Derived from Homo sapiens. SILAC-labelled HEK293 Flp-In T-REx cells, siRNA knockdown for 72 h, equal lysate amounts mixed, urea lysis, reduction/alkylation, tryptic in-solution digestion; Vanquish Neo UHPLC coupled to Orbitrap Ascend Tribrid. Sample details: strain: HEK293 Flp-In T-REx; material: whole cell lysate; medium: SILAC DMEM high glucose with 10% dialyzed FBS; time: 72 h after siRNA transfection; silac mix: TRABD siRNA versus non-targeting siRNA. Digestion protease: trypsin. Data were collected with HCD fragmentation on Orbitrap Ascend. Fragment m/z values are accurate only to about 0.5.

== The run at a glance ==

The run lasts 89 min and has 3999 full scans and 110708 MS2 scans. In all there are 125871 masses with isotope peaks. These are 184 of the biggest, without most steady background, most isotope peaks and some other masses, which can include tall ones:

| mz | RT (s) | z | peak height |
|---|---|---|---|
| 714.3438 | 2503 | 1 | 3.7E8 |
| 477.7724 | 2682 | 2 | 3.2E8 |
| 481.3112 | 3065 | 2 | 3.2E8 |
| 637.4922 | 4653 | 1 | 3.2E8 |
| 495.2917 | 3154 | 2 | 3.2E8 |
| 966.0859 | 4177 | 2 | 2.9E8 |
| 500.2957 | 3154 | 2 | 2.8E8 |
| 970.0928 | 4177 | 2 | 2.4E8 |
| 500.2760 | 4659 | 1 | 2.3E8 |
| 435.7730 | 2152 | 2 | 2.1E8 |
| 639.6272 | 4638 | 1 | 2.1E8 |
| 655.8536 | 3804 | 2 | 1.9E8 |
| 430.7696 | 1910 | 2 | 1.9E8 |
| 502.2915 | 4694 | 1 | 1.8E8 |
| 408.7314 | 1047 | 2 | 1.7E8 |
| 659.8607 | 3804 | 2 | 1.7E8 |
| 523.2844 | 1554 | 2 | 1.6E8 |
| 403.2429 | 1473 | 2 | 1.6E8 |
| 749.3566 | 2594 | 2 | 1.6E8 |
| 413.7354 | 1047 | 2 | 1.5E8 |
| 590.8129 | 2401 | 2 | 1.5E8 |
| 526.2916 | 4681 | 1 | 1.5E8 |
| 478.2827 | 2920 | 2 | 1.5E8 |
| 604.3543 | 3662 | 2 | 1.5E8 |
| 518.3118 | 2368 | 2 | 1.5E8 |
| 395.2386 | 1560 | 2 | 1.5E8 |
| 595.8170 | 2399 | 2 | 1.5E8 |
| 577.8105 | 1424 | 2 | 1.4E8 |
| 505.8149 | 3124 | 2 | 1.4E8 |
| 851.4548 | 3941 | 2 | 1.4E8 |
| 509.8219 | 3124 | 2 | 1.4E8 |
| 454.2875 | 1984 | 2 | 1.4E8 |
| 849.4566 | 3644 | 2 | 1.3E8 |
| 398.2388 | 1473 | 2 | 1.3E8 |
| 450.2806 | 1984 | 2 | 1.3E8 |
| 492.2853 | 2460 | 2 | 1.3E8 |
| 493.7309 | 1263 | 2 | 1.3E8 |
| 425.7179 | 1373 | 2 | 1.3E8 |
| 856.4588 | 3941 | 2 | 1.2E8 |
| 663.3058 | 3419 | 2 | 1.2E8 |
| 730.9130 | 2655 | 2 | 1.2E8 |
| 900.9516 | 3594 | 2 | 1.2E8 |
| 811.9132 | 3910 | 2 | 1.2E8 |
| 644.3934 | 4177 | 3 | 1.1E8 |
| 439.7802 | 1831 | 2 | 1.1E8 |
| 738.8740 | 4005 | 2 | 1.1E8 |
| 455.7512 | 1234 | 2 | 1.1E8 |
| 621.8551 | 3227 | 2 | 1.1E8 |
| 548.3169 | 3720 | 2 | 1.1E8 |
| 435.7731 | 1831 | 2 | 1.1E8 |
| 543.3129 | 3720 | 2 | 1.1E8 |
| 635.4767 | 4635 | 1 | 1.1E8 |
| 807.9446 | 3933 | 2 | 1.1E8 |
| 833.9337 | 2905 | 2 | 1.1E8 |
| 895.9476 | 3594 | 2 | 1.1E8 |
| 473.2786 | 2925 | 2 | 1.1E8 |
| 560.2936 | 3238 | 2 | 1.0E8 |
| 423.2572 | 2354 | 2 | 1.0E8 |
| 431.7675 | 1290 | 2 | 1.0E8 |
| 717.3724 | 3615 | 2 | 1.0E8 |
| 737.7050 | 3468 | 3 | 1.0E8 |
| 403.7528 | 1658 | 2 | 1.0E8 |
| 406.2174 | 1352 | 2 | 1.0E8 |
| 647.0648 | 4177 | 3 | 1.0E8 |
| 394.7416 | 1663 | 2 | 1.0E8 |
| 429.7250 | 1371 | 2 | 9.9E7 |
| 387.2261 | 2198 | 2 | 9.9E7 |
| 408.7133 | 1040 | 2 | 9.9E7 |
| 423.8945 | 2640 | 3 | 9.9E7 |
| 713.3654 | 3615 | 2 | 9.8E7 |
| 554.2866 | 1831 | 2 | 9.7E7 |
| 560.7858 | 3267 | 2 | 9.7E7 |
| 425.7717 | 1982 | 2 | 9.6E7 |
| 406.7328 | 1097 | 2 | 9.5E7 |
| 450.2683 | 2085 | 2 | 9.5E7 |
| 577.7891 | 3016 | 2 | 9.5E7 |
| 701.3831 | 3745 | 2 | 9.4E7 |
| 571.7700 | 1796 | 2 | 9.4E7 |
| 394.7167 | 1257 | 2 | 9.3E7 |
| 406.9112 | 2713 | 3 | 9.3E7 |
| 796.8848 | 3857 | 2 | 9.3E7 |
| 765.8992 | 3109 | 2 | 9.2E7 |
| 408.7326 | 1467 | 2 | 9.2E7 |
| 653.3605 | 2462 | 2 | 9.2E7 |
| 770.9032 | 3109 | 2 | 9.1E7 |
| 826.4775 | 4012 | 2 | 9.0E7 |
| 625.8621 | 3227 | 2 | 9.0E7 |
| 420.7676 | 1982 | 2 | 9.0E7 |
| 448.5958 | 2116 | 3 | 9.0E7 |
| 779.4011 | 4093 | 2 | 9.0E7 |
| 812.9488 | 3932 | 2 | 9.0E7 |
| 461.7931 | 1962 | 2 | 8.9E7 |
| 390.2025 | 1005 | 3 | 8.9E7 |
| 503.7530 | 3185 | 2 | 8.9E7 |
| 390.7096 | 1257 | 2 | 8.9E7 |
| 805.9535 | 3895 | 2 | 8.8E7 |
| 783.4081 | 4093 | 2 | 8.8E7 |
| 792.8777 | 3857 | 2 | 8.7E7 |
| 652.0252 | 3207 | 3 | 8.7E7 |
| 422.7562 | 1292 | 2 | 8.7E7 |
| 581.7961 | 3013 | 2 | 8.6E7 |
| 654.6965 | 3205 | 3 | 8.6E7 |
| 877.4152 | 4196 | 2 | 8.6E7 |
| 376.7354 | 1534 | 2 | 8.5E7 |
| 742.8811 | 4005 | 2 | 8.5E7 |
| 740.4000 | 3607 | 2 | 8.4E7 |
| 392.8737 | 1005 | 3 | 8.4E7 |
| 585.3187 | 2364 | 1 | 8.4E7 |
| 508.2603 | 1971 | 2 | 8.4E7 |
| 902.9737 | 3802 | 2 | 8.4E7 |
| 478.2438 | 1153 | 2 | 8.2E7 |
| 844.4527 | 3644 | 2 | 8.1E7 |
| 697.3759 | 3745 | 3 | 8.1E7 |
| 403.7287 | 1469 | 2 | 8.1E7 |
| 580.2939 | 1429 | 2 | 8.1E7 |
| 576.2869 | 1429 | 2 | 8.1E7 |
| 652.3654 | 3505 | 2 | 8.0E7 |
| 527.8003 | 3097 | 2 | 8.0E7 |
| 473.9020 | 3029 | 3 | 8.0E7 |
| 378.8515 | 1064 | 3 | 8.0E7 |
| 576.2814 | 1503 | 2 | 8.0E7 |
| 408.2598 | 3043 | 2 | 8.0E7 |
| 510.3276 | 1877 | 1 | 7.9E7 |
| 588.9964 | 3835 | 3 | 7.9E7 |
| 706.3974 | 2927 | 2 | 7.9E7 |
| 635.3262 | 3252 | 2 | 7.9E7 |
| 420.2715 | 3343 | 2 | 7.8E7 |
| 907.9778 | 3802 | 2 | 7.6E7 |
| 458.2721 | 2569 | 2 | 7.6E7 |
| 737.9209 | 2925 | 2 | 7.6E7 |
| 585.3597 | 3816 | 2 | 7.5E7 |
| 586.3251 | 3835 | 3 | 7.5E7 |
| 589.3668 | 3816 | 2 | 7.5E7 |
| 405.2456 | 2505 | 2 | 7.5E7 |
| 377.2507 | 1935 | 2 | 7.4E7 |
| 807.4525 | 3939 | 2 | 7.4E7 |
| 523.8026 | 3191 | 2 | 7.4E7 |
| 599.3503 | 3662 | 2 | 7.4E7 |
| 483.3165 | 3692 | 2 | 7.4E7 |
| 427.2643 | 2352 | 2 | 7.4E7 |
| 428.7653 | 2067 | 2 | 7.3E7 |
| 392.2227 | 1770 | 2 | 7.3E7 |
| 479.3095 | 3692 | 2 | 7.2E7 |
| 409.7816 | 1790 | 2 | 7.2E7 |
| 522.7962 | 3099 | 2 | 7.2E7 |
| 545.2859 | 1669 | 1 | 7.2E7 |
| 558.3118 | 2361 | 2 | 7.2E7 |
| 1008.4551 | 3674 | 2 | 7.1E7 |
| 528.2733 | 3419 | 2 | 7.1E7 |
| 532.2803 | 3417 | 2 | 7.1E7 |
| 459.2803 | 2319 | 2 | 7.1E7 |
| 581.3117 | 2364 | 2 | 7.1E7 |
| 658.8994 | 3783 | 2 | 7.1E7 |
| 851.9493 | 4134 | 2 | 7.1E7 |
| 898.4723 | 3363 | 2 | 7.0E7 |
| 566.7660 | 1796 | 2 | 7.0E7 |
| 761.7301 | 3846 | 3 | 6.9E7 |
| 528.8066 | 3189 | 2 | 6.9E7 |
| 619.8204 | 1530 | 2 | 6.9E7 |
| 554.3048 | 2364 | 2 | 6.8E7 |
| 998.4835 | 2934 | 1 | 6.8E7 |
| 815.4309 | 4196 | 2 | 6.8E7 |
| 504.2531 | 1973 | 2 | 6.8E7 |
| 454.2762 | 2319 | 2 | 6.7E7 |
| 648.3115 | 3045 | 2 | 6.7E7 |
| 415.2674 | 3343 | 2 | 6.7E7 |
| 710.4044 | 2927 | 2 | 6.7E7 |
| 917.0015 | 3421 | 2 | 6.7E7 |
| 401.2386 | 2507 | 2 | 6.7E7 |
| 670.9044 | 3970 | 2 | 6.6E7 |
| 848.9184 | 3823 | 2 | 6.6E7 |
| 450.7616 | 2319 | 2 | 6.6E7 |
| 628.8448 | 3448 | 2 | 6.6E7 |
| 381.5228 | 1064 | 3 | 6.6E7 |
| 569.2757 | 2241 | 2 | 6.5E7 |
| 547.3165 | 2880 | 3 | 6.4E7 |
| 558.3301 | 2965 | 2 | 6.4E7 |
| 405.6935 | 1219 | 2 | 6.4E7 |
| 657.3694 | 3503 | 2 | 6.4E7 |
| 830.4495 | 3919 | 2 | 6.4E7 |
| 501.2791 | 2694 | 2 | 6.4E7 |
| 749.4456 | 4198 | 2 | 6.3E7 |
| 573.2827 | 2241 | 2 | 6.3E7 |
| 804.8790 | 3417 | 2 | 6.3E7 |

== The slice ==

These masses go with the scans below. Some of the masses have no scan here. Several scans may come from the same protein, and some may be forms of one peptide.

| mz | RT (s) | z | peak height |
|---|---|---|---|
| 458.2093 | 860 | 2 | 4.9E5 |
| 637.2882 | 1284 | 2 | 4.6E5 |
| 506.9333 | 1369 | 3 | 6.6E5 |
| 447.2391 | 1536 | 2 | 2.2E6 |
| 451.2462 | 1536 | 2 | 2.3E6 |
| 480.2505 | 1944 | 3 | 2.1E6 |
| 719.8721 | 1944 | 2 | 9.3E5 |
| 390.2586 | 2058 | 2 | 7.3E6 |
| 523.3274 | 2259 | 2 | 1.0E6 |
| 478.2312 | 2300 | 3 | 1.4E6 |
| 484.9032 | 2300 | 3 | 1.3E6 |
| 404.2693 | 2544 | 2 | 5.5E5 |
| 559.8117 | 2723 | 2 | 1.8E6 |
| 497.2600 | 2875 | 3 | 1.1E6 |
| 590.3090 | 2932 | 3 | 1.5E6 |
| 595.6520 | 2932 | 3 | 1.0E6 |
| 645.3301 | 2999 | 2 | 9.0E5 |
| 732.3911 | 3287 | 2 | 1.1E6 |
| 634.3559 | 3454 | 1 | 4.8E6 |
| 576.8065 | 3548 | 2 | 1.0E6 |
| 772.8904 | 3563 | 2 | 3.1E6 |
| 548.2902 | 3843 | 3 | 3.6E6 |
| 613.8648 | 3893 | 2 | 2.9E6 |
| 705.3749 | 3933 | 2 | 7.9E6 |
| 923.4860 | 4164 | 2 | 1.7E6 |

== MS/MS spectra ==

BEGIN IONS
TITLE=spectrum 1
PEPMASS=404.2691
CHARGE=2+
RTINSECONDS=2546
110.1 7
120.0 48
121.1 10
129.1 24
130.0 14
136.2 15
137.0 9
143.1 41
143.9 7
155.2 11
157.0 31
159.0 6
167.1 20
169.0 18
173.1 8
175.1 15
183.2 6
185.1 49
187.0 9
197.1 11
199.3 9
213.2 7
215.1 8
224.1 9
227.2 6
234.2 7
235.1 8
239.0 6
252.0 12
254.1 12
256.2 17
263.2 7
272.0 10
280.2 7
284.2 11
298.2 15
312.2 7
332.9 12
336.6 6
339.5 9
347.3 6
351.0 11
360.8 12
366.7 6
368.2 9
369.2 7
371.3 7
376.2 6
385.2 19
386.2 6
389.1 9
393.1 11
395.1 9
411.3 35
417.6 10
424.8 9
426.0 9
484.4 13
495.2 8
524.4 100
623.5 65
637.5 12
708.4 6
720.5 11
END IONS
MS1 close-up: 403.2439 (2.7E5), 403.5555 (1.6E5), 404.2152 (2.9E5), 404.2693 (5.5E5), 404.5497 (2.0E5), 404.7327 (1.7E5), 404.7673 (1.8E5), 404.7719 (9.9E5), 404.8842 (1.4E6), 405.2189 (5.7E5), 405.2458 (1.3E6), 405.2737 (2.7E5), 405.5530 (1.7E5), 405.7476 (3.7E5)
Interpreted peaks: {"298.2": "y2 +LR(+10)", "411.3": "y3 +L", "524.4": "y4 +I", "623.5": "y5 +V", "312.2": "y5^2", "720.5": "y6 +P", "360.8": "y6^2", "284.2": "b3 +SPV", "280.2": "y2-H2O", "157.0": "a2", "256.2": "a3", "167.1": "b2-H2O or y1-H2O", "185.1": "y1 or b2"}
Shortlist:
- SPVILLR(+10): very high
Protein: Fanconi anemia group I protein (FANCI, Q9NVI1)

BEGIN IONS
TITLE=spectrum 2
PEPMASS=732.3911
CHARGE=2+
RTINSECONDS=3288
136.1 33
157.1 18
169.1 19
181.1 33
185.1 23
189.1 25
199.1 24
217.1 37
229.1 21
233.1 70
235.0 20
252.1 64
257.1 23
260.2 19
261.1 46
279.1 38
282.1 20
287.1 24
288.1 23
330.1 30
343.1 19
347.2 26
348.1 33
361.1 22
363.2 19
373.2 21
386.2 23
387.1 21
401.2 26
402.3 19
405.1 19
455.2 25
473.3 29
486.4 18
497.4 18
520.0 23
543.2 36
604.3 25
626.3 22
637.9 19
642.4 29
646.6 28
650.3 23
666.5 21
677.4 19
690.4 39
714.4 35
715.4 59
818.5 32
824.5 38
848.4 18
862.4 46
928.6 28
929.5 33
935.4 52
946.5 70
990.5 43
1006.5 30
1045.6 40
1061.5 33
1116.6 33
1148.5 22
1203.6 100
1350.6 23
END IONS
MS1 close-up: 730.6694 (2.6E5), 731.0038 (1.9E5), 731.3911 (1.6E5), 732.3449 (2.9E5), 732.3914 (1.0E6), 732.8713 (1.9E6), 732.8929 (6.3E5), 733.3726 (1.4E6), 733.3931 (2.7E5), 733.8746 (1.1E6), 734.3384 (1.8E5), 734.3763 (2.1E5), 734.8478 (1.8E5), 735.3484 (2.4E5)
Interpreted peaks: {"252.1": "y2 +PK(+8)", "543.2": "y4 +YQ", "690.4": "y5 +F", "818.5": "y6 +Q", "946.5": "y7 +Q", "1045.6": "y8 +V", "1116.6": "y9 +A", "1203.6": "y10 +S", "1350.6": "y11 +F", "261.1": "b2 +IF", "348.1": "b3 +S", "363.2": "y3-NH3", "401.2": "b4-H2O", "233.1": "a2", "136.1": "imm(Y)"}
Shortlist:
- IFSAVQQFYQPK(+8): very high
Protein: Fanconi anemia group I protein (FANCI, Q9NVI1)

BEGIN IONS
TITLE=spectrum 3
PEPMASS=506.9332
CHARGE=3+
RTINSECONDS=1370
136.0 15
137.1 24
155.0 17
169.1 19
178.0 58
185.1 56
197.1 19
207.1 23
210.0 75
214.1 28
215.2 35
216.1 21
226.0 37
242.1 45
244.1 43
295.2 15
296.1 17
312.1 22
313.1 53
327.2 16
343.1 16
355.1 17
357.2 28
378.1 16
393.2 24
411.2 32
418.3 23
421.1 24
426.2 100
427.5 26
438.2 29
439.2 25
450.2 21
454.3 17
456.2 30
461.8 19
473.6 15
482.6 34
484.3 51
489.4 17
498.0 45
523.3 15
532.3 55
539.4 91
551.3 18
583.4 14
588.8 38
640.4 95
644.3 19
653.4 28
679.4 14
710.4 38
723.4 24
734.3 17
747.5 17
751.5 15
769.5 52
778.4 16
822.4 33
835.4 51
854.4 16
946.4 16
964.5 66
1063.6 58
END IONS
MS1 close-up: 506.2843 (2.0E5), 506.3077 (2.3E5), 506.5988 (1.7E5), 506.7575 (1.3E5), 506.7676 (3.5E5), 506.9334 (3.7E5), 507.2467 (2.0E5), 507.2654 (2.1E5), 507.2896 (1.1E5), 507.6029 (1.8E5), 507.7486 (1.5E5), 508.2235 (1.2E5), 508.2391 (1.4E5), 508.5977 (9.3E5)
Interpreted peaks: {"155.0": "y1 +K(+8)", "242.1": "y2 +S", "357.2": "y3 +D", "454.3": "y4 +P", "734.3": "y6 +NR(+10)", "835.4": "y7 +T", "418.3": "y7^2", "964.5": "y8 +E", "482.6": "y8^2", "1063.6": "y9 +V", "532.3": "y9^2", "588.8": "y10^2 +I", "653.4": "y11^2 +E", "710.4": "y12^2 +N", "214.1": "b2 +VN", "343.1": "b3 +E", "456.2": "b4 +I", "450.2": "b8^2", "946.4": "y8-H2O", "523.3": "y9-H2O^2", "644.3": "y11-H2O^2", "197.1": "b2-NH3", "438.2": "b4-H2O", "393.2": "b7^2 or y10^3"}
Shortlist:
- VNEIVETNR(+10)PDSK(+8): very high
Protein: 26S proteasome non-ATPase regulatory subunit 6 (PSMD6, Q15008)

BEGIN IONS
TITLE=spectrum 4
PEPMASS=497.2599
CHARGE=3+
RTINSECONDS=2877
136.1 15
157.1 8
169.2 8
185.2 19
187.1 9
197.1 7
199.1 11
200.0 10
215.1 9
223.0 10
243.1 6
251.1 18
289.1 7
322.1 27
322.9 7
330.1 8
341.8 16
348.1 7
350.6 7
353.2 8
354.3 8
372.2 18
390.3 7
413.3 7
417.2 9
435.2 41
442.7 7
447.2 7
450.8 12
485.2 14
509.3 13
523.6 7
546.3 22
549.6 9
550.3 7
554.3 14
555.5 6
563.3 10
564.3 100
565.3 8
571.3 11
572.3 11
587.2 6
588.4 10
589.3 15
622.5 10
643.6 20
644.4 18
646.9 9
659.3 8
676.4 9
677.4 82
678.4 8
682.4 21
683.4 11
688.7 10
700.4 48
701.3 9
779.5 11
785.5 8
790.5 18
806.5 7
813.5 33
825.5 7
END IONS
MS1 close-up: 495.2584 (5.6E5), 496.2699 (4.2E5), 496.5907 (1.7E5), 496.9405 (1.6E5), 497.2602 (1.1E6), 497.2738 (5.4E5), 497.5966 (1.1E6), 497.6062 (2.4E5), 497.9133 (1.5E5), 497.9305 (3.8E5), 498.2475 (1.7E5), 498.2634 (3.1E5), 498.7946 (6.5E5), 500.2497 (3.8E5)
Interpreted peaks: {"185.2": "y1 +R(+10)", "348.1": "y2 +Y", "435.2": "y3 +S", "564.3": "y4 +E", "677.4": "y5 +L", "790.5": "y6 +L", "251.1": "b2 +IH", "322.1": "b3 +A", "485.2": "b4 +Y", "243.1": "b4^2", "572.3": "b5 +S", "700.4": "b6 +Q", "350.6": "b6^2", "813.5": "b7 +L", "546.3": "y4-H2O", "659.3": "y5-H2O", "554.3": "b5-H2O", "682.4": "b6-H2O", "341.8": "b6-H2O^2", "136.1": "imm(Y)", "555.5": "b5-H2O 13C", "565.3": "y4 13C", "678.4": "y5 13C", "683.4": "b6-H2O 13C", "701.3": "b6 13C"}
Shortlist:
- IHAYSQLLESYR(+10): very high
Protein: 26S proteasome non-ATPase regulatory subunit 6 (PSMD6, Q15008)

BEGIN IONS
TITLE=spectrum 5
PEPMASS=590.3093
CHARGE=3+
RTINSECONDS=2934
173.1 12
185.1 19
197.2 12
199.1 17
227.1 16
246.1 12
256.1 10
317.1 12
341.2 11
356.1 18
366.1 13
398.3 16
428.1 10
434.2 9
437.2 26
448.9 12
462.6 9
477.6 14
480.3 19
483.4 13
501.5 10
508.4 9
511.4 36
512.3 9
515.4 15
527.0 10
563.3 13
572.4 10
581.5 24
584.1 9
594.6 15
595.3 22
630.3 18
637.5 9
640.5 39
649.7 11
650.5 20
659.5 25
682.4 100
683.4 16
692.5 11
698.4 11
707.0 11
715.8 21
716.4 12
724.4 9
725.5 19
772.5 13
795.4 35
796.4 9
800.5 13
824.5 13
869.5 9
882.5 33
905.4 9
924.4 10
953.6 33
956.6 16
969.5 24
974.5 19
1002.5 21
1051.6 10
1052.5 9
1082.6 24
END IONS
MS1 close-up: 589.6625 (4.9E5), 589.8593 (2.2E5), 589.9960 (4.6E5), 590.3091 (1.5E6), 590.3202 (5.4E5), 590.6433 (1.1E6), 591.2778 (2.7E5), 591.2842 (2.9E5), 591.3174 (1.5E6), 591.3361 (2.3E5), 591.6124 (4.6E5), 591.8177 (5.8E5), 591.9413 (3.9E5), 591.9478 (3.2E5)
Interpreted peaks: {"246.1": "y2 +VK", "317.1": "y3 +A", "480.3": "y4 +Y", "595.3": "y5 +D", "682.4": "y6 +S", "795.4": "y7 +I", "882.5": "y8 +S", "969.5": "y9 +S", "341.2": "b3 +KVI", "398.3": "b4 +G", "511.4": "b5 +I", "640.5": "b6 +E", "800.5": "b7 +C(cam)", "974.5": "b9 +SS", "869.5": "b8-H2O", "956.6": "b9-H2O", "483.4": "a5", "772.5": "a7", "512.3": "b5 13C", "683.4": "y6 13C", "796.4": "y7 13C"}
Shortlist:
- KVIGIEC(cam)SSISDYAVK: very high
Protein: Protein arginine N-methyltransferase 1 (PRMT1, Q99873)

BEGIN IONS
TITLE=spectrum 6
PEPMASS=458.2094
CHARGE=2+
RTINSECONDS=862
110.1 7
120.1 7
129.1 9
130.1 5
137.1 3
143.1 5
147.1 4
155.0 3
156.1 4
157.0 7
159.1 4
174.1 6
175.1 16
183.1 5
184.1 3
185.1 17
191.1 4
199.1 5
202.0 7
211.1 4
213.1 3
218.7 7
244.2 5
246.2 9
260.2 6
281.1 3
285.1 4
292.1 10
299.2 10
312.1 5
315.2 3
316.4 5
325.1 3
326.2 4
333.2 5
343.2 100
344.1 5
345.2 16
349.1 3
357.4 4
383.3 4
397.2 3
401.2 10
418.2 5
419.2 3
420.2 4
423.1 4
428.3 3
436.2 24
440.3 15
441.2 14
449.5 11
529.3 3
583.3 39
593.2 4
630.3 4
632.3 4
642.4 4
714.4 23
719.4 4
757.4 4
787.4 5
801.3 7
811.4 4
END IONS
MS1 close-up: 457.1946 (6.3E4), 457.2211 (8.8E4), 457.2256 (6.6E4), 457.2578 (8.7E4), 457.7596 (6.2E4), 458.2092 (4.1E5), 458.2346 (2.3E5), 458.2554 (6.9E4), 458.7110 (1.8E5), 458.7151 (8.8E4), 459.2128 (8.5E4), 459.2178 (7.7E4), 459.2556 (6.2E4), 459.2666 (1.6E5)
Interpreted peaks: {"185.1": "y1 +R(+10)", "299.2": "y2 +N", "436.2": "y3 +H", "583.3": "y4 +F", "292.1": "y4^2", "714.4": "y5 +M", "801.3": "y6 +S", "401.2": "y6^2", "202.0": "b2 +NS", "333.2": "b3 +M", "281.1": "y2-H2O", "418.2": "y3-H2O", "315.2": "b3-H2O", "174.1": "a2", "449.5": "precursor-H2O^2", "110.1": "imm(H)", "120.1": "imm(F)"}
Shortlist:
- NSMFHNR(+10): very high
Protein: Protein arginine N-methyltransferase 1 (PRMT1, Q99873)

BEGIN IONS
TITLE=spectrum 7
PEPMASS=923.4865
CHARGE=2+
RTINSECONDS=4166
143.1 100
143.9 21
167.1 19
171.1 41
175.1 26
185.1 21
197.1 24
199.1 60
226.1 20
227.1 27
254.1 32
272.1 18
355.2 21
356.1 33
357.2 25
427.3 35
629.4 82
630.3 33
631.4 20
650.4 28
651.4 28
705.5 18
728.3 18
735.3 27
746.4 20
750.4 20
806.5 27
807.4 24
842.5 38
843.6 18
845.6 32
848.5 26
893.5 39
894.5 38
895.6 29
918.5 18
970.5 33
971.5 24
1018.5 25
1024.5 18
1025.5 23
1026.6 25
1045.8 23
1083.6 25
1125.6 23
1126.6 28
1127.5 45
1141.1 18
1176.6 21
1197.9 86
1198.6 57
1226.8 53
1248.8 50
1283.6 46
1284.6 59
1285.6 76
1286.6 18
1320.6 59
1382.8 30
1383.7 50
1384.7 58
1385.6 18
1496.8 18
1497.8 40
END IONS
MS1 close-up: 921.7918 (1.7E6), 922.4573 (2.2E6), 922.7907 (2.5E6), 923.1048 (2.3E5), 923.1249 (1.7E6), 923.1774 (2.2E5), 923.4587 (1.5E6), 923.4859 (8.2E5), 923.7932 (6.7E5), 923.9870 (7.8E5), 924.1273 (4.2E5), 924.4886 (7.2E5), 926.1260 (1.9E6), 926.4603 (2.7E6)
Interpreted peaks: {"226.1": "y2 +AK(+8)", "735.3": "y6", "848.5": "y7 +L", "1018.5": "y9 +GI", "1176.6": "y11 +GT", "1320.6": "y13 +GS", "199.1": "b2 +VV", "427.3": "b4 +LD", "1384.7": "b14-H2O", "171.1": "a2", "1083.6": "a12", "1385.6": "b14-H2O 13C"}
Shortlist:
- VVLDVGSGTGILC(cam)MFAAK(+8): high
Protein: Protein arginine N-methyltransferase 1 (PRMT1, Q99873)

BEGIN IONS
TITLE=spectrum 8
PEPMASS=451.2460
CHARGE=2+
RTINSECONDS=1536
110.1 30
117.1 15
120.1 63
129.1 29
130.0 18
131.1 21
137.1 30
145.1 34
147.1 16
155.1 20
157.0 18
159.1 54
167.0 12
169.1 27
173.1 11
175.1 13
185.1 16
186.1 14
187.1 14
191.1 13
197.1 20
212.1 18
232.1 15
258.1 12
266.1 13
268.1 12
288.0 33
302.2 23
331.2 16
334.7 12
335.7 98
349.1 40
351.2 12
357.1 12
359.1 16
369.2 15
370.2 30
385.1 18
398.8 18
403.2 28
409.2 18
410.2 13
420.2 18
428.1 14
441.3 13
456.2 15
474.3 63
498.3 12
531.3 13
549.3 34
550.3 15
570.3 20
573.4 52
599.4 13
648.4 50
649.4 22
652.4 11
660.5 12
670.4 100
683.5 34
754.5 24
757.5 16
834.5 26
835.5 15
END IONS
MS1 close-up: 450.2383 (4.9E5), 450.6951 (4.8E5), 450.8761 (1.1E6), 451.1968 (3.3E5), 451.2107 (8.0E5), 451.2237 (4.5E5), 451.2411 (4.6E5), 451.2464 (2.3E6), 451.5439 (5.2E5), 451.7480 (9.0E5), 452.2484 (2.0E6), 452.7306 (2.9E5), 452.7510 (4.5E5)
Interpreted peaks: {"155.1": "y1 +K(+8)", "302.2": "y2 +F", "403.2": "y3 +T", "474.3": "y4 +A", "573.4": "y5 +V", "670.4": "y6 +P", "335.7": "y6^2", "757.5": "y7 +S", "145.1": "b2 +SG", "232.1": "b3 +S", "428.1": "b5 +PV", "137.1": "y1-H2O", "456.2": "y4-H2O", "652.4": "y6-H2O", "117.1": "a2", "120.1": "imm(F)"}
Shortlist:
- SGSPVATFK(+8): very high
Protein: Glutamate-rich WD repeat-containing protein 1 (GRWD1, Q9BQ67)

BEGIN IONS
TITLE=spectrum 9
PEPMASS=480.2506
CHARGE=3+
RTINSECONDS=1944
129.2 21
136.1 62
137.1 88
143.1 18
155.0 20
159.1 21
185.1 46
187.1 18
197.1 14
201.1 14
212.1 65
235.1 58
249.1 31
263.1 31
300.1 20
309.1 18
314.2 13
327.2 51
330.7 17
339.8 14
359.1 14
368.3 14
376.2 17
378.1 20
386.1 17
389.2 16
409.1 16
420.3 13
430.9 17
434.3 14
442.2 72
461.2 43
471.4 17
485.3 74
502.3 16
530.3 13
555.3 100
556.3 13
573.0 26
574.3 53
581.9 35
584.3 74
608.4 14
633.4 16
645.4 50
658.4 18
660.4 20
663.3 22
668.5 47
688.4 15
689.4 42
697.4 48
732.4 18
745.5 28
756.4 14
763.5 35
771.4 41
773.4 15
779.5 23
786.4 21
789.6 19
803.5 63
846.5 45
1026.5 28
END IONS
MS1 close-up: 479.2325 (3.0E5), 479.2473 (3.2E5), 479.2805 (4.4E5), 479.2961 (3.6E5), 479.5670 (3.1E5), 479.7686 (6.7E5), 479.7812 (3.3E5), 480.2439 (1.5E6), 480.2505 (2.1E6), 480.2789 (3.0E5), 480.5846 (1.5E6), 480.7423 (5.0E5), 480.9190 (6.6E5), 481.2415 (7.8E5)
Interpreted peaks: {"155.0": "y1 +K(+8)", "212.1": "y2 +G", "327.2": "y3 +D", "442.2": "y4 +D", "555.3": "y5 +L", "668.5": "y6 +L", "1026.5": "y9 +DDQ", "581.9": "y10^2 +K(+8)", "663.3": "y11^2 +Y", "771.4": "b6", "386.1": "b6^2", "137.1": "y1-H2O", "573.0": "y10-H2O^2", "249.1": "a2", "136.1": "imm(Y)", "556.3": "y5 13C"}
Shortlist:
- LYK(+8)DDQLLDDGK(+8): very high
Protein: Elongin-B (ELOB, Q15370)

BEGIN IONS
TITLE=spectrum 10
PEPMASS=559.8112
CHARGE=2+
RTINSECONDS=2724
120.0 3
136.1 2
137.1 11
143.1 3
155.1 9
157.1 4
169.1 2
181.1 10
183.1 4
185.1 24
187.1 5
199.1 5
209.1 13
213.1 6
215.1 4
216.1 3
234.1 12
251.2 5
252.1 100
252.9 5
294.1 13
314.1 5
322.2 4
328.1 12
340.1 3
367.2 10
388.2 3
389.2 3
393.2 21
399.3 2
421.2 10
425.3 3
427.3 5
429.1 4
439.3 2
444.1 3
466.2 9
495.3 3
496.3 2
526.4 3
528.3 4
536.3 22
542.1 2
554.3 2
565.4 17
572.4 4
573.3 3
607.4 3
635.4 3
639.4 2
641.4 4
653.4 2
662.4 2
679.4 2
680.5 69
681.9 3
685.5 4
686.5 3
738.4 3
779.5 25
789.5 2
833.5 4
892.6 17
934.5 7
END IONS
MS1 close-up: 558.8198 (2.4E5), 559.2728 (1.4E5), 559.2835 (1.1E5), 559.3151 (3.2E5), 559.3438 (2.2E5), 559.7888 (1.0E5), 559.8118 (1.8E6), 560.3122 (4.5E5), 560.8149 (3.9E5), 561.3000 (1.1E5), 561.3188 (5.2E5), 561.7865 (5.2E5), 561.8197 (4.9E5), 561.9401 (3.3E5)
Interpreted peaks: {"155.1": "y1 +K(+8)", "252.1": "y2 +P", "367.2": "y3 +D", "466.2": "y4 +V", "565.4": "y5 +V", "680.5": "y6 +D", "779.5": "y7 +V", "892.6": "y8 +L", "495.3": "y9^2 +P", "340.1": "b3 +EPL", "439.3": "b4 +V", "554.3": "b5 +D", "653.4": "b6 +V", "137.1": "y1-H2O", "234.1": "y2-H2O", "662.4": "y6-H2O", "209.1": "b2-H2O", "322.2": "b3-H2O", "421.2": "b4-H2O", "536.3": "b5-H2O", "635.4": "b6-H2O", "199.1": "a2"}
Shortlist:
- EPLVDVVDPK(+8): very high
Protein: Protein arginine N-methyltransferase 1 (PRMT1, Q99873)

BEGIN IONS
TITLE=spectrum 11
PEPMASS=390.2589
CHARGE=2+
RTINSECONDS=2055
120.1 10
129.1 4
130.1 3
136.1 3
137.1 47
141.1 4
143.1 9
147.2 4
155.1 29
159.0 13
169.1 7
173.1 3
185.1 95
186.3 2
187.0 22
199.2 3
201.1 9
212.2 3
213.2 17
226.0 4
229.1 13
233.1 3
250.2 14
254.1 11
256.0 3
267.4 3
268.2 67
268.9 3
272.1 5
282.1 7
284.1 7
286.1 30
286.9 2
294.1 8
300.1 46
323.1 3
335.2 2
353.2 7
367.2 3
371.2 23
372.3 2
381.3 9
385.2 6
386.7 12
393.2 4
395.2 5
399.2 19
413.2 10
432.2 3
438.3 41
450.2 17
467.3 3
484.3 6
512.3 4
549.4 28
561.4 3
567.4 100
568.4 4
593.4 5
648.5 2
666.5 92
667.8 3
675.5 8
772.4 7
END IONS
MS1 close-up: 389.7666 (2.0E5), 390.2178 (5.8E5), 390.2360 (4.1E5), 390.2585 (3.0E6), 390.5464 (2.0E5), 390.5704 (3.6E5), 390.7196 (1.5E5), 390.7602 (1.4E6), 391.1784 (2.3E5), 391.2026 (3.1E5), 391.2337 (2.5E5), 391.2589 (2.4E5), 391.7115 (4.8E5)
Interpreted peaks: {"155.1": "y1 +K(+8)", "268.2": "y2 +L", "438.3": "y4 +GI", "567.4": "y5 +E", "284.1": "y5^2", "666.5": "y6 +V", "213.2": "b2 +IV", "399.2": "b4 +EG", "512.3": "b5 +I", "137.1": "y1-H2O", "250.2": "y2-H2O", "549.4": "y5-H2O", "648.5": "y6-H2O", "185.1": "a2", "371.2": "a4", "484.3": "a5", "568.4": "y5 13C"}
Shortlist:
- IVEGILK(+8): very high
Protein: Elongin-B (ELOB, Q15370)

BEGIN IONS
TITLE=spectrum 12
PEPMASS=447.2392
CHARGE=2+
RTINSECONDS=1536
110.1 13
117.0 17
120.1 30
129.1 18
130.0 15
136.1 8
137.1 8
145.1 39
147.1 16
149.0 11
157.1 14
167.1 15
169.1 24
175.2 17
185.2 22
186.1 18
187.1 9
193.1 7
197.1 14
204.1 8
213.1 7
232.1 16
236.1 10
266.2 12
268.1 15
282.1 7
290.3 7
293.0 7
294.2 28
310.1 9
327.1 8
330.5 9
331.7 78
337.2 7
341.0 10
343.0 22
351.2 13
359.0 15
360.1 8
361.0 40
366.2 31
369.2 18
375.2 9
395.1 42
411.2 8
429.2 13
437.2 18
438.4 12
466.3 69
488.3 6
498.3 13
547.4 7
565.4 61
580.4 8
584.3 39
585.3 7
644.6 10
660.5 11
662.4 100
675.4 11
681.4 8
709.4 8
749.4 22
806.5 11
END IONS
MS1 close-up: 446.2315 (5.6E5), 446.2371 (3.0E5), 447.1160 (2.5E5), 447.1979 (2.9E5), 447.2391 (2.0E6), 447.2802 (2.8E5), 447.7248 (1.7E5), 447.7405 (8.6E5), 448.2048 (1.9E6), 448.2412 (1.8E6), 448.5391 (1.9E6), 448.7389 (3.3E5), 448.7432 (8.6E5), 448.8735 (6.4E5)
Against scan 8, the neutral mass is about 8.01 Da lighter. Shared peaks include that scan's b2 and b3. Moved by the same mass: that scan's y1 to 147.1, y2 to 294.2, y3 to 395.1, y4 to 466.3, y5 to 565.4.
Interpreted peaks: {"147.1": "y1 +K", "294.2": "y2 +F", "395.1": "y3 +T", "466.3": "y4 +A", "565.4": "y5 +V", "662.4": "y6 +P", "331.7": "y6^2", "749.4": "y7 +S", "375.2": "y7^2", "806.5": "y8 +G", "145.1": "b2 +SG", "232.1": "b3 +S", "129.1": "y1-H2O", "547.4": "y5-H2O", "411.2": "b5-NH3", "117.0": "a2", "204.1": "a3", "120.1": "imm(F)"}
Shortlist:
- SGSPVATFK: very high
Protein: Glutamate-rich WD repeat-containing protein 1 (GRWD1, Q9BQ67)

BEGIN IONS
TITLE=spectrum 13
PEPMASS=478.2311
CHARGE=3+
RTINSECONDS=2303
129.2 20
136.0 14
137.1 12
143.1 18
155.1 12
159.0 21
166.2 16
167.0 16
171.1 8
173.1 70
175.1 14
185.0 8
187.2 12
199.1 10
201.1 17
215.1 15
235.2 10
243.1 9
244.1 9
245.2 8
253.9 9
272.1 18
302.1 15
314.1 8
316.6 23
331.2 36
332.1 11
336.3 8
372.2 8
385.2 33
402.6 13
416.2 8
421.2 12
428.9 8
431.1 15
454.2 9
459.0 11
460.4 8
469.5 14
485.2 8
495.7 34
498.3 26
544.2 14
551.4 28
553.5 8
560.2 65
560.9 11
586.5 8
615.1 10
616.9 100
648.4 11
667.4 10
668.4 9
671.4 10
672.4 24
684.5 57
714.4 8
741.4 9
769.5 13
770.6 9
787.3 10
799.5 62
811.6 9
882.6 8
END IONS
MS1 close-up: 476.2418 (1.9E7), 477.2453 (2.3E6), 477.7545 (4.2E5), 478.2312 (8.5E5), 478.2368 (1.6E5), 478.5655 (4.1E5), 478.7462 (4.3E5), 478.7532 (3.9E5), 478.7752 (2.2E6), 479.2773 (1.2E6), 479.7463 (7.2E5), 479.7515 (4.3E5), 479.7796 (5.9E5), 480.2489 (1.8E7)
Interpreted peaks: {"175.1": "y1 +R", "331.2": "y2 +R", "166.2": "y2^2", "402.6": "y6^2", "431.1": "y7^2 +G", "495.7": "y8^2 +E", "560.2": "y9^2 +E", "616.9": "y10^2 +I", "201.1": "b2 +SL", "485.2": "b9-H2O^2", "173.1": "a2", "159.0": "imm(W)"}
Shortlist:
- SLIEEGGDWDRR: very high
Protein: 26S proteasome non-ATPase regulatory subunit 6 (PSMD6, Q15008)

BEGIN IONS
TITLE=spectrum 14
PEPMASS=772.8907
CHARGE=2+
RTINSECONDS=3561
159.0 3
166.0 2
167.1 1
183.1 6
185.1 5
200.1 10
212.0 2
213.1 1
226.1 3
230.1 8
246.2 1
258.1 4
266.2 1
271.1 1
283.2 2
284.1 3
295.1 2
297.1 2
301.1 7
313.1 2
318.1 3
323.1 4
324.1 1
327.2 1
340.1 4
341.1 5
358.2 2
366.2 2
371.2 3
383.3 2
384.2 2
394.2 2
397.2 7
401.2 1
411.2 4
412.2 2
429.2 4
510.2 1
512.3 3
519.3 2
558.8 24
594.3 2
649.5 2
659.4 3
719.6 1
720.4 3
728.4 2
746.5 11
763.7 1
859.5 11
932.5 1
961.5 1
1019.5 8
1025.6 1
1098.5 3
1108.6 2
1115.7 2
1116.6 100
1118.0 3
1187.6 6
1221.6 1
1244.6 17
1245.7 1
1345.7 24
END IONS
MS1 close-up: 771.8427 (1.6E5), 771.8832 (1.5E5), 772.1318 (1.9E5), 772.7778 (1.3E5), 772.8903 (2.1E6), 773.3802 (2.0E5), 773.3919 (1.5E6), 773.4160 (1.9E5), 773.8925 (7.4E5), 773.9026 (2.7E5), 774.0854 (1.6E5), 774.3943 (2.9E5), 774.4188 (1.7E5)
Interpreted peaks: {"185.1": "y1 +R(+10)", "397.2": "y3 +IV", "512.3": "y4 +D", "659.4": "y5 +F", "746.5": "y6 +S", "859.5": "y7 +L", "1019.5": "y8 +C(cam)", "1116.6": "y9 +P", "558.8": "y9^2", "1187.6": "y10 +A", "1244.6": "y11 +G", "1345.7": "y12 +T", "200.1": "b2 +AQ", "301.1": "b3 +T", "358.2": "b4 +G", "429.2": "b5 +A", "728.4": "y6-H2O", "1098.5": "y9-H2O", "183.1": "b2-NH3", "340.1": "b4-H2O", "341.1": "b4-NH3", "411.2": "b5-H2O", "1245.7": "y11 13C"}
Shortlist:
- AQTGAPC(cam)LSFDIVR(+10): very high
Protein: Glutamate-rich WD repeat-containing protein 1 (GRWD1, Q9BQ67)

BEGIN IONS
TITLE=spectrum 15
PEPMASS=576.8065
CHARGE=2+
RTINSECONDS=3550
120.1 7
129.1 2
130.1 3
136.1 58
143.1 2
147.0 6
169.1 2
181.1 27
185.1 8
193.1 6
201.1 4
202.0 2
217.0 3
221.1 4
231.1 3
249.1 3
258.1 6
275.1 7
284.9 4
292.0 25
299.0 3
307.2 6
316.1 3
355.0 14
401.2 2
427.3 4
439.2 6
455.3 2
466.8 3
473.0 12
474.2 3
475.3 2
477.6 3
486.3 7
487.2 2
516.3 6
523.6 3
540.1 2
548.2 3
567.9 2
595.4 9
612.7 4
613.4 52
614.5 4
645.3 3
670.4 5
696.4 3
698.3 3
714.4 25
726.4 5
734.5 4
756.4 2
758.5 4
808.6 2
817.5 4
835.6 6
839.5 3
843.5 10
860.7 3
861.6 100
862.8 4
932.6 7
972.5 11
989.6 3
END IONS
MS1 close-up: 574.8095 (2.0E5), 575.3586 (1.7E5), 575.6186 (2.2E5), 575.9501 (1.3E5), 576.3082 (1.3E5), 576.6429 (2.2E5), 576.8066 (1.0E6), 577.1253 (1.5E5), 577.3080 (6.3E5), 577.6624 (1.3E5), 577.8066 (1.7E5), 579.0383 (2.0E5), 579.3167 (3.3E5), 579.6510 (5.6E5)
Interpreted peaks: {"185.1": "y1 +R(+10)", "516.3": "y4 +AFL", "613.4": "y5 +P", "714.4": "y6 +T", "861.6": "y7 +F", "989.6": "y8 +Q", "292.0": "b2 +YQ", "439.2": "b3 +F", "540.1": "b4 +T", "427.3": "y3-H2O", "595.4": "y5-H2O", "696.4": "y6-H2O", "843.5": "y7-H2O", "972.5": "y8-NH3", "275.1": "b2-NH3", "120.1": "imm(F)", "614.5": "y5 13C"}
Shortlist:
- YQFTPAFLR(+10): very high
Protein: Protein unc-119 homolog A (UNC119, Q13432) (or a close relative)

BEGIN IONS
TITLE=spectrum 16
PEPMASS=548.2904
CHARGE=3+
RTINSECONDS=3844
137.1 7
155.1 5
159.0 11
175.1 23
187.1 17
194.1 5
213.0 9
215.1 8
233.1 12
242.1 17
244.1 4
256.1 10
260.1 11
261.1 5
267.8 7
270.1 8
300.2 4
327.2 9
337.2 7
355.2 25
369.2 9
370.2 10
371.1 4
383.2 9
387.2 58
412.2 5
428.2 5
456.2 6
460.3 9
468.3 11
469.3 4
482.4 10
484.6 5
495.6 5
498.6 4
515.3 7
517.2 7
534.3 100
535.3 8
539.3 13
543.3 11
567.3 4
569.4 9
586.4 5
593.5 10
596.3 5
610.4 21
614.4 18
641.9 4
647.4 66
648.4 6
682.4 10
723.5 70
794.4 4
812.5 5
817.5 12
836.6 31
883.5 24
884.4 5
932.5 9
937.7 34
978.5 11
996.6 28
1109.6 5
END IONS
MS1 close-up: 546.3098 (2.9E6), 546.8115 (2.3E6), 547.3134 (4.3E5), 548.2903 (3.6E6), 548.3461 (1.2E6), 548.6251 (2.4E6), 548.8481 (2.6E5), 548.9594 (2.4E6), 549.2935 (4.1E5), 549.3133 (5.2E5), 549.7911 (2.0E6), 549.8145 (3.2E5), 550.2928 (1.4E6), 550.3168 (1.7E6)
Interpreted peaks: {"175.1": "y1 +R", "387.2": "y3 +PD", "194.1": "y3^2", "534.3": "y4 +F", "267.8": "y4^2", "647.4": "y5 +I", "817.5": "y7 +GL", "932.5": "y8 +D", "244.1": "b2 +DK", "543.3": "b4 +WL", "614.4": "b5 +A", "883.5": "b8 +PDG", "996.6": "b9 +L", "1109.6": "b10 +I", "369.2": "y3-H2O", "370.2": "y3-NH3", "517.2": "y4-NH3", "412.2": "b3-H2O", "596.3": "b5-H2O", "978.5": "b9-H2O", "159.0": "imm(W)", "535.3": "y4 13C", "648.4": "y5 13C", "884.4": "b8 13C"}
Shortlist:
- DKWLAPDGLIFPDR: very high
Protein: Protein arginine N-methyltransferase 1 (PRMT1, Q99873)

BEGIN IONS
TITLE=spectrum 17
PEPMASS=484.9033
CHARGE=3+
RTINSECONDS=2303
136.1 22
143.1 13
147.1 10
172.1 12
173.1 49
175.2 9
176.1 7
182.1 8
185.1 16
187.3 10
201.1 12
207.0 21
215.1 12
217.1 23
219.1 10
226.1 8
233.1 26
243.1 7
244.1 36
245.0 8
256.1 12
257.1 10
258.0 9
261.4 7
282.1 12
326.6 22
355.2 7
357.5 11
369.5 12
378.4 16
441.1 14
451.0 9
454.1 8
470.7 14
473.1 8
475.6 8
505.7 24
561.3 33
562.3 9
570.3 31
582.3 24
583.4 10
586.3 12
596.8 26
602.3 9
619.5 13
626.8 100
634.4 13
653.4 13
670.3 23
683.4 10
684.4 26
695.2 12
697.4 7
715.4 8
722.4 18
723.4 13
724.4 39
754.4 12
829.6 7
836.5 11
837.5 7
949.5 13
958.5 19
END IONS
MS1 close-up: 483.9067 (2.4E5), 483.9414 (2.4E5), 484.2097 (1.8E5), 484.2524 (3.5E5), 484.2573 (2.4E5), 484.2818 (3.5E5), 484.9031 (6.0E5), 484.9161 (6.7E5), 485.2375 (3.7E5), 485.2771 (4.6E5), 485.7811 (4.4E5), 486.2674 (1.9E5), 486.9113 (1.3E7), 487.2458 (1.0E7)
Relative to scan 13, this peptide measures about 20.02 Da heavier. Recurring here: scan 13's b2. Shifted by that mass, divided by the ion's charge: scan 13's y8^2 to 505.7, y9^2 to 570.3, y10^2 to 626.8.
Interpreted peaks: {"185.1": "y1 +R(+10)", "505.7": "y8^2", "570.3": "y9^2 +E", "626.8": "y10^2 +I", "683.4": "y11^2 +L", "201.1": "b2 +SL", "561.3": "y9-H2O^2", "173.1": "a2"}
Shortlist:
- SLIEEGGDWDR(+10)R(+10): very high
Protein: 26S proteasome non-ATPase regulatory subunit 6 (PSMD6, Q15008)

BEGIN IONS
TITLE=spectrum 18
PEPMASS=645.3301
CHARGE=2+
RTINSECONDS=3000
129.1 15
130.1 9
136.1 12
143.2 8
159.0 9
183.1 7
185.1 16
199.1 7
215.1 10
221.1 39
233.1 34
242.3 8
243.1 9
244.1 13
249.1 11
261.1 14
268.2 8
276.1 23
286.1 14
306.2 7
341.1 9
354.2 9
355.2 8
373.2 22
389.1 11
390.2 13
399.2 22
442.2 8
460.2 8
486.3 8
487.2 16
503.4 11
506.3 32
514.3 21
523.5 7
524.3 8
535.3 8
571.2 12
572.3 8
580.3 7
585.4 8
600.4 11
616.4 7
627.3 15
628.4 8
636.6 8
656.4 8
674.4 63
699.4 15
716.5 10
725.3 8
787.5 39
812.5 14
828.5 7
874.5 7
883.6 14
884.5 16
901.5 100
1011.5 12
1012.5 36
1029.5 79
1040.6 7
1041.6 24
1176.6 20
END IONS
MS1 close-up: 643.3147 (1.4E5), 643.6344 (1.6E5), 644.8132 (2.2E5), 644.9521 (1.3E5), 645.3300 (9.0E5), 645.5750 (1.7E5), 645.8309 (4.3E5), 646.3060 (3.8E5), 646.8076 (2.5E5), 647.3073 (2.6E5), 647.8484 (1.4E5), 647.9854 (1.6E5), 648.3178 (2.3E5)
Interpreted peaks: {"185.1": "y1 +R(+10)", "286.1": "y2 +T", "399.2": "y3 +I", "514.3": "y4 +D", "674.4": "y5 +C(cam)", "787.5": "y6 +L", "901.5": "y7 +N", "1029.5": "y8 +Q", "1176.6": "y9 +F", "261.1": "b2 +IF", "389.1": "b3 +Q", "503.4": "b4 +N", "616.4": "b5 +L", "268.2": "y2-H2O", "656.4": "y5-H2O", "442.2": "y7-H2O^2", "1011.5": "y8-H2O", "1012.5": "y8-NH3", "506.3": "y8-H2O^2", "243.1": "b2-H2O", "486.3": "b4-NH3", "874.5": "b7-NH3", "233.1": "a2", "636.6": "precursor-H2O^2"}
Shortlist:
- IFQNLC(cam)DITR(+10): very high
Protein: Fanconi anemia group I protein (FANCI, Q9NVI1)

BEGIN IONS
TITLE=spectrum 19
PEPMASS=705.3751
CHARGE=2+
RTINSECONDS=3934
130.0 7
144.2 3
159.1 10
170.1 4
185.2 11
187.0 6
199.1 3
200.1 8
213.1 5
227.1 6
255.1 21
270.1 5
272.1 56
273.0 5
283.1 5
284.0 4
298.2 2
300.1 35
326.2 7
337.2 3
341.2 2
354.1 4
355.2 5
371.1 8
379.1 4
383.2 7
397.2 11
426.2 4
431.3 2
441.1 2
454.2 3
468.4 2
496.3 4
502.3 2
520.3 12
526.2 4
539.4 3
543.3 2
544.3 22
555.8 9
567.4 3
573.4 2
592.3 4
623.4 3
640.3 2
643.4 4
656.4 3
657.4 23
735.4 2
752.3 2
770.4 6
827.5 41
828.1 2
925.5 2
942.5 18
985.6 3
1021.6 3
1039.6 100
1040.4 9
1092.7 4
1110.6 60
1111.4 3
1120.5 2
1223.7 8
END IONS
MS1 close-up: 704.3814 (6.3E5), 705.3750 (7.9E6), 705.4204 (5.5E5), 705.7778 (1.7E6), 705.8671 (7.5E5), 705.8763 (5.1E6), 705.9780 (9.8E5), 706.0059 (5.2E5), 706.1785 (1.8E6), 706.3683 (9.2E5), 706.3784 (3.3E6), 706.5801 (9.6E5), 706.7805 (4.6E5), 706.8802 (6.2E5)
Interpreted peaks: {"185.2": "y1 +R(+10)", "300.1": "y2 +D", "397.2": "y3 +P", "544.3": "y4 +F", "657.4": "y5 +I", "770.4": "y6 +L", "827.5": "y7 +G", "942.5": "y8 +D", "1039.6": "y9 +P", "520.3": "y9^2", "1110.6": "y10 +A", "555.8": "y10^2", "1223.7": "y11 +L", "371.1": "b3 +WLA", "283.1": "y2-NH3", "379.1": "y3-H2O", "526.2": "y4-H2O", "925.5": "y8-NH3", "1021.6": "y9-H2O", "735.4": "b7-H2O", "272.1": "a2", "985.6": "a9", "1040.4": "y9 13C"}
Shortlist:
- WLAPDGLIFPDR(+10): very high
Protein: Protein arginine N-methyltransferase 1 (PRMT1, Q99873)

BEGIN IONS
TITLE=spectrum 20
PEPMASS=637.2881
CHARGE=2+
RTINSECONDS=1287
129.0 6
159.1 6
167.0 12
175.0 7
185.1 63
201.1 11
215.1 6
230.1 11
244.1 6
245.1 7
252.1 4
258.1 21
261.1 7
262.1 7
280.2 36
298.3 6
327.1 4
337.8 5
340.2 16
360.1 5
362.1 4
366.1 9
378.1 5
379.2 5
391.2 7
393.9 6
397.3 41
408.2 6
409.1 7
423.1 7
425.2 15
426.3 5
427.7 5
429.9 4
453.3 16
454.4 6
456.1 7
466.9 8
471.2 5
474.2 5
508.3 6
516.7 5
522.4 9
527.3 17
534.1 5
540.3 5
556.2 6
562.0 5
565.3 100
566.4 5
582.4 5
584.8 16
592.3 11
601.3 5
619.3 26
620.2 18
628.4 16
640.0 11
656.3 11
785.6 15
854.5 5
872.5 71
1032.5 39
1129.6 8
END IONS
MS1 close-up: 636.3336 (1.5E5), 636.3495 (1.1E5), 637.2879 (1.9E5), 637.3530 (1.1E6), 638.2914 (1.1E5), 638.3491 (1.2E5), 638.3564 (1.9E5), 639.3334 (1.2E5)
Interpreted peaks: {"185.1": "y1 +R(+10)", "298.3": "y2 +L", "456.1": "y4 +GT", "527.3": "y5 +A", "656.3": "y6 +E", "785.6": "y7 +E", "872.5": "y8 +S", "1032.5": "y9 +C(cam)", "1129.6": "y10 +P", "565.3": "y10^2", "167.0": "y1-H2O", "280.2": "y2-H2O", "854.5": "y8-H2O", "471.2": "b5-H2O", "628.4": "precursor-H2O^2"}
Shortlist:
- GSPC(cam)SEEAGTLR(+10): very high
Protein: Fanconi anemia group I protein (FANCI, Q9NVI1)

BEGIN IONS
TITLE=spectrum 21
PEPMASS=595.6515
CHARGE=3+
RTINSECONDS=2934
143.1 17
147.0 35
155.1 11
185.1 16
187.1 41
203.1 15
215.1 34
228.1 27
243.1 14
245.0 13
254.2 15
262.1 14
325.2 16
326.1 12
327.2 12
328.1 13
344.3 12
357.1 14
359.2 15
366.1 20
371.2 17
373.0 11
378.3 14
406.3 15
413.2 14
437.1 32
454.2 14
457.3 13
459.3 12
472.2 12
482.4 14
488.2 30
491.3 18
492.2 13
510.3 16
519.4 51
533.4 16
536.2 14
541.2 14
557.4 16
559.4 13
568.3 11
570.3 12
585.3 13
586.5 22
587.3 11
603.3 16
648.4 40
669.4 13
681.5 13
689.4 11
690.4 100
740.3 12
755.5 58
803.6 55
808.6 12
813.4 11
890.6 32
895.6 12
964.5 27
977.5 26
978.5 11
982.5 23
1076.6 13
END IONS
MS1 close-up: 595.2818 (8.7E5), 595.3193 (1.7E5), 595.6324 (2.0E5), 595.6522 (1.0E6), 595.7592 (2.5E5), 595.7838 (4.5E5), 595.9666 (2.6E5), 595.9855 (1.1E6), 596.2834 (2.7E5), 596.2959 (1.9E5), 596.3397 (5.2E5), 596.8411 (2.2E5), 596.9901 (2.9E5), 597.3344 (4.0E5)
Interpreted peaks: {"155.1": "y1 +K(+8)", "254.2": "y2 +V", "325.2": "y3 +A", "488.2": "y4 +Y", "603.3": "y5 +D", "803.6": "y7 +IS", "890.6": "y8 +S", "977.5": "y9 +S", "406.3": "b4", "519.4": "b5 +I", "648.4": "b6 +E", "808.6": "b7 +C(cam)", "895.6": "b8 +S", "982.5": "b9 +S", "585.3": "y5-H2O", "964.5": "b9-H2O", "491.3": "a5", "690.4": "y6 or y12^2", "978.5": "y9 13C"}
Shortlist:
- K(+8)VIGIEC(cam)SSISDYAVK(+8): very high
Protein: Protein arginine N-methyltransferase 1 (PRMT1, Q99873)

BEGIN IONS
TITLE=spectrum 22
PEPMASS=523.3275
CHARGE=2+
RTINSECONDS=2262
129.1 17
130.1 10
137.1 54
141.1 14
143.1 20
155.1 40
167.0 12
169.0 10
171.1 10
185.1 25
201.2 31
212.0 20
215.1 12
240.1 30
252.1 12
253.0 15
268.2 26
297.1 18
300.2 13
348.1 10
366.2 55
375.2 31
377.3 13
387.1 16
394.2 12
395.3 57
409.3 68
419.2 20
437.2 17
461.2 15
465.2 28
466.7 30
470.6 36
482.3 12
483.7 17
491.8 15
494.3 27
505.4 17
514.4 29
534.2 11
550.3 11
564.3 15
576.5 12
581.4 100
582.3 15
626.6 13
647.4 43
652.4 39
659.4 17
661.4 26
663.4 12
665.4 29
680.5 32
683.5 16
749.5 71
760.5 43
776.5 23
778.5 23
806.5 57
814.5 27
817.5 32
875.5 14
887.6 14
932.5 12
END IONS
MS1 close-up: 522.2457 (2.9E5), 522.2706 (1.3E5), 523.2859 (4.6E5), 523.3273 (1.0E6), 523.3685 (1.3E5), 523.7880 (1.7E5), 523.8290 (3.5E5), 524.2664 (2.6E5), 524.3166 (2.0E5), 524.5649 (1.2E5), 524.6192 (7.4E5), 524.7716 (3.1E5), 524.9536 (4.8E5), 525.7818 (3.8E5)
Interpreted peaks: {"155.1": "y1 +K(+8)", "268.2": "y2 +I", "482.3": "y4 +TI", "581.4": "y5 +V", "680.5": "y6 +V", "817.5": "y7 +H", "409.3": "y7^2", "932.5": "y8 +D", "466.7": "y8^2", "366.2": "b3 +LDH", "465.2": "b4 +V", "564.3": "b5 +V", "665.4": "b6 +T", "778.5": "b7 +I", "137.1": "y1-H2O", "663.4": "y6-NH3", "348.1": "b3-H2O", "647.4": "b6-H2O", "201.2": "a2", "437.2": "a4 or b8-H2O^2", "514.4": "precursor-H2O^2", "582.3": "y5 13C"}
Shortlist:
- LDHVVTIIK(+8): very high
Protein: Protein arginine N-methyltransferase 1 (PRMT1, Q99873)

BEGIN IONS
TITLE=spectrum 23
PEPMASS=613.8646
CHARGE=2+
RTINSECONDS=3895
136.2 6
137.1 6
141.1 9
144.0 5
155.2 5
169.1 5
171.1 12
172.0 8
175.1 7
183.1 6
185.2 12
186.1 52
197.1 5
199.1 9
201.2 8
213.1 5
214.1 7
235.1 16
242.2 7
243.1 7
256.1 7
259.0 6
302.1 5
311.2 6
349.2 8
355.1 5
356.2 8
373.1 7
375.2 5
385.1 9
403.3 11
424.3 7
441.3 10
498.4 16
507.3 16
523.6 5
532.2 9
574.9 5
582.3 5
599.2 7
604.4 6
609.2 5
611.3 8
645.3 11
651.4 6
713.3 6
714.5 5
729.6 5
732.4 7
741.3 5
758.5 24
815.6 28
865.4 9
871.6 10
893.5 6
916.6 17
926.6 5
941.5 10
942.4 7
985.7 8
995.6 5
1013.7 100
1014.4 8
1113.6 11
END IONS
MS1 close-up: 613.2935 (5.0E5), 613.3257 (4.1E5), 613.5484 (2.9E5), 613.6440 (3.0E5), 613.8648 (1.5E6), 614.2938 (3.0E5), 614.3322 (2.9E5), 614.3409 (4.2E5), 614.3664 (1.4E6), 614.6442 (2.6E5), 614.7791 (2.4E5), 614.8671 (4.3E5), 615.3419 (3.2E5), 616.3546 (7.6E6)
Interpreted peaks: {"155.2": "y1 +K(+8)", "302.1": "y2 +F", "403.3": "y3 +T", "532.2": "y4 +E", "645.3": "y5 +L", "758.5": "y6 +L", "871.6": "y7 +I", "985.7": "y8 +N", "1113.6": "y10 +GA", "171.1": "b2 +LG", "242.2": "b3 +A", "356.2": "b4 +N", "582.3": "b6 +IL", "214.1": "a3", "441.3": "a5"}
Shortlist:
- LGANILLETFK(+8): very high
Protein: Fanconi anemia group I protein (FANCI, Q9NVI1)

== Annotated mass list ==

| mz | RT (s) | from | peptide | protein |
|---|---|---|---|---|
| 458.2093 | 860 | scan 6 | NSMFHNR(+10) | PRMT1 |
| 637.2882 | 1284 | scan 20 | GSPC(cam)SEEAGTLR(+10) | FANCI |
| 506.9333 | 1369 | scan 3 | VNEIVETNR(+10)PDSK(+8) | PSMD6 |
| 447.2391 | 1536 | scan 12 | SGSPVATFK | GRWD1 |
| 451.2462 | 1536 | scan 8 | SGSPVATFK(+8) | GRWD1 |
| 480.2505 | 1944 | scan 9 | LYK(+8)DDQLLDDGK(+8) | ELOB |
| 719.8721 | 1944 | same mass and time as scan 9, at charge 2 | LYK(+8)DDQLLDDGK(+8) | ELOB |
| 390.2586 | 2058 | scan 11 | IVEGILK(+8) | ELOB |
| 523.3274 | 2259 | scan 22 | LDHVVTIIK(+8) | PRMT1 |
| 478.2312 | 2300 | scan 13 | SLIEEGGDWDRR | PSMD6 |
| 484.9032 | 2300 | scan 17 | SLIEEGGDWDR(+10)R(+10) | PSMD6 |
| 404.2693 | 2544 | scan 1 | SPVILLR(+10) | FANCI |
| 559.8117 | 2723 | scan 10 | EPLVDVVDPK(+8) | PRMT1 |
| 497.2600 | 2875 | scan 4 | IHAYSQLLESYR(+10) | PSMD6 |
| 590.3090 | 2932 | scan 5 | KVIGIEC(cam)SSISDYAVK | PRMT1 |
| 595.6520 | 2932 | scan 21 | K(+8)VIGIEC(cam)SSISDYAVK(+8) | PRMT1 |
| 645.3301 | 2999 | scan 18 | IFQNLC(cam)DITR(+10) | FANCI |
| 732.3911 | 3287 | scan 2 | IFSAVQQFYQPK(+8) | FANCI |
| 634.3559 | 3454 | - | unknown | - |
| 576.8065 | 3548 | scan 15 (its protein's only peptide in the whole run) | YQFTPAFLR(+10) | UNC119 (or a close relative) (rests on one peptide) |
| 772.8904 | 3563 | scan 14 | AQTGAPC(cam)LSFDIVR(+10) | GRWD1 |
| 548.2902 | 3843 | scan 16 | DKWLAPDGLIFPDR | PRMT1 |
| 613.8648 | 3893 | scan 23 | LGANILLETFK(+8) | FANCI |
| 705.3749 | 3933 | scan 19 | WLAPDGLIFPDR(+10) | PRMT1 |
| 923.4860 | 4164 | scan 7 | VVLDVGSGTGILC(cam)MFAAK(+8) | PRMT1 |

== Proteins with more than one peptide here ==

- Scans 1, 2, 18, 20 and 23: 5 peptides of Fanconi anemia group I protein (FANCI, Q9NVI1). These scans cover residues 53-64, 421-431, 870-879, 915-926 and 1041-1047 of its 1328 residues.
- Scans 3, 4, 13 and 17: 3 peptides of 26S proteasome non-ATPase regulatory subunit 6 (PSMD6, Q15008). These scans cover residues 166-177, 301-312 and 350-362 of its 389 residues.
- Scans 5, 6, 7, 10, 16, 19, 21 and 22: 7 peptides of Protein arginine N-methyltransferase 1 (PRMT1, Q99873). These scans cover residues 78-84, 91-108, 113-128, 135-143, 182-195 and 234-243 of its 371 residues.
- Scans 8, 12 and 14: 2 peptides of Glutamate-rich WD repeat-containing protein 1 (GRWD1, Q9BQ67). These scans cover residues 60-73 and 342-350 of its 446 residues.
- Scans 9 and 11: 2 peptides of Elongin-B (ELOB, Q15370). These scans cover residues 30-36 and 44-55 of its 118 residues.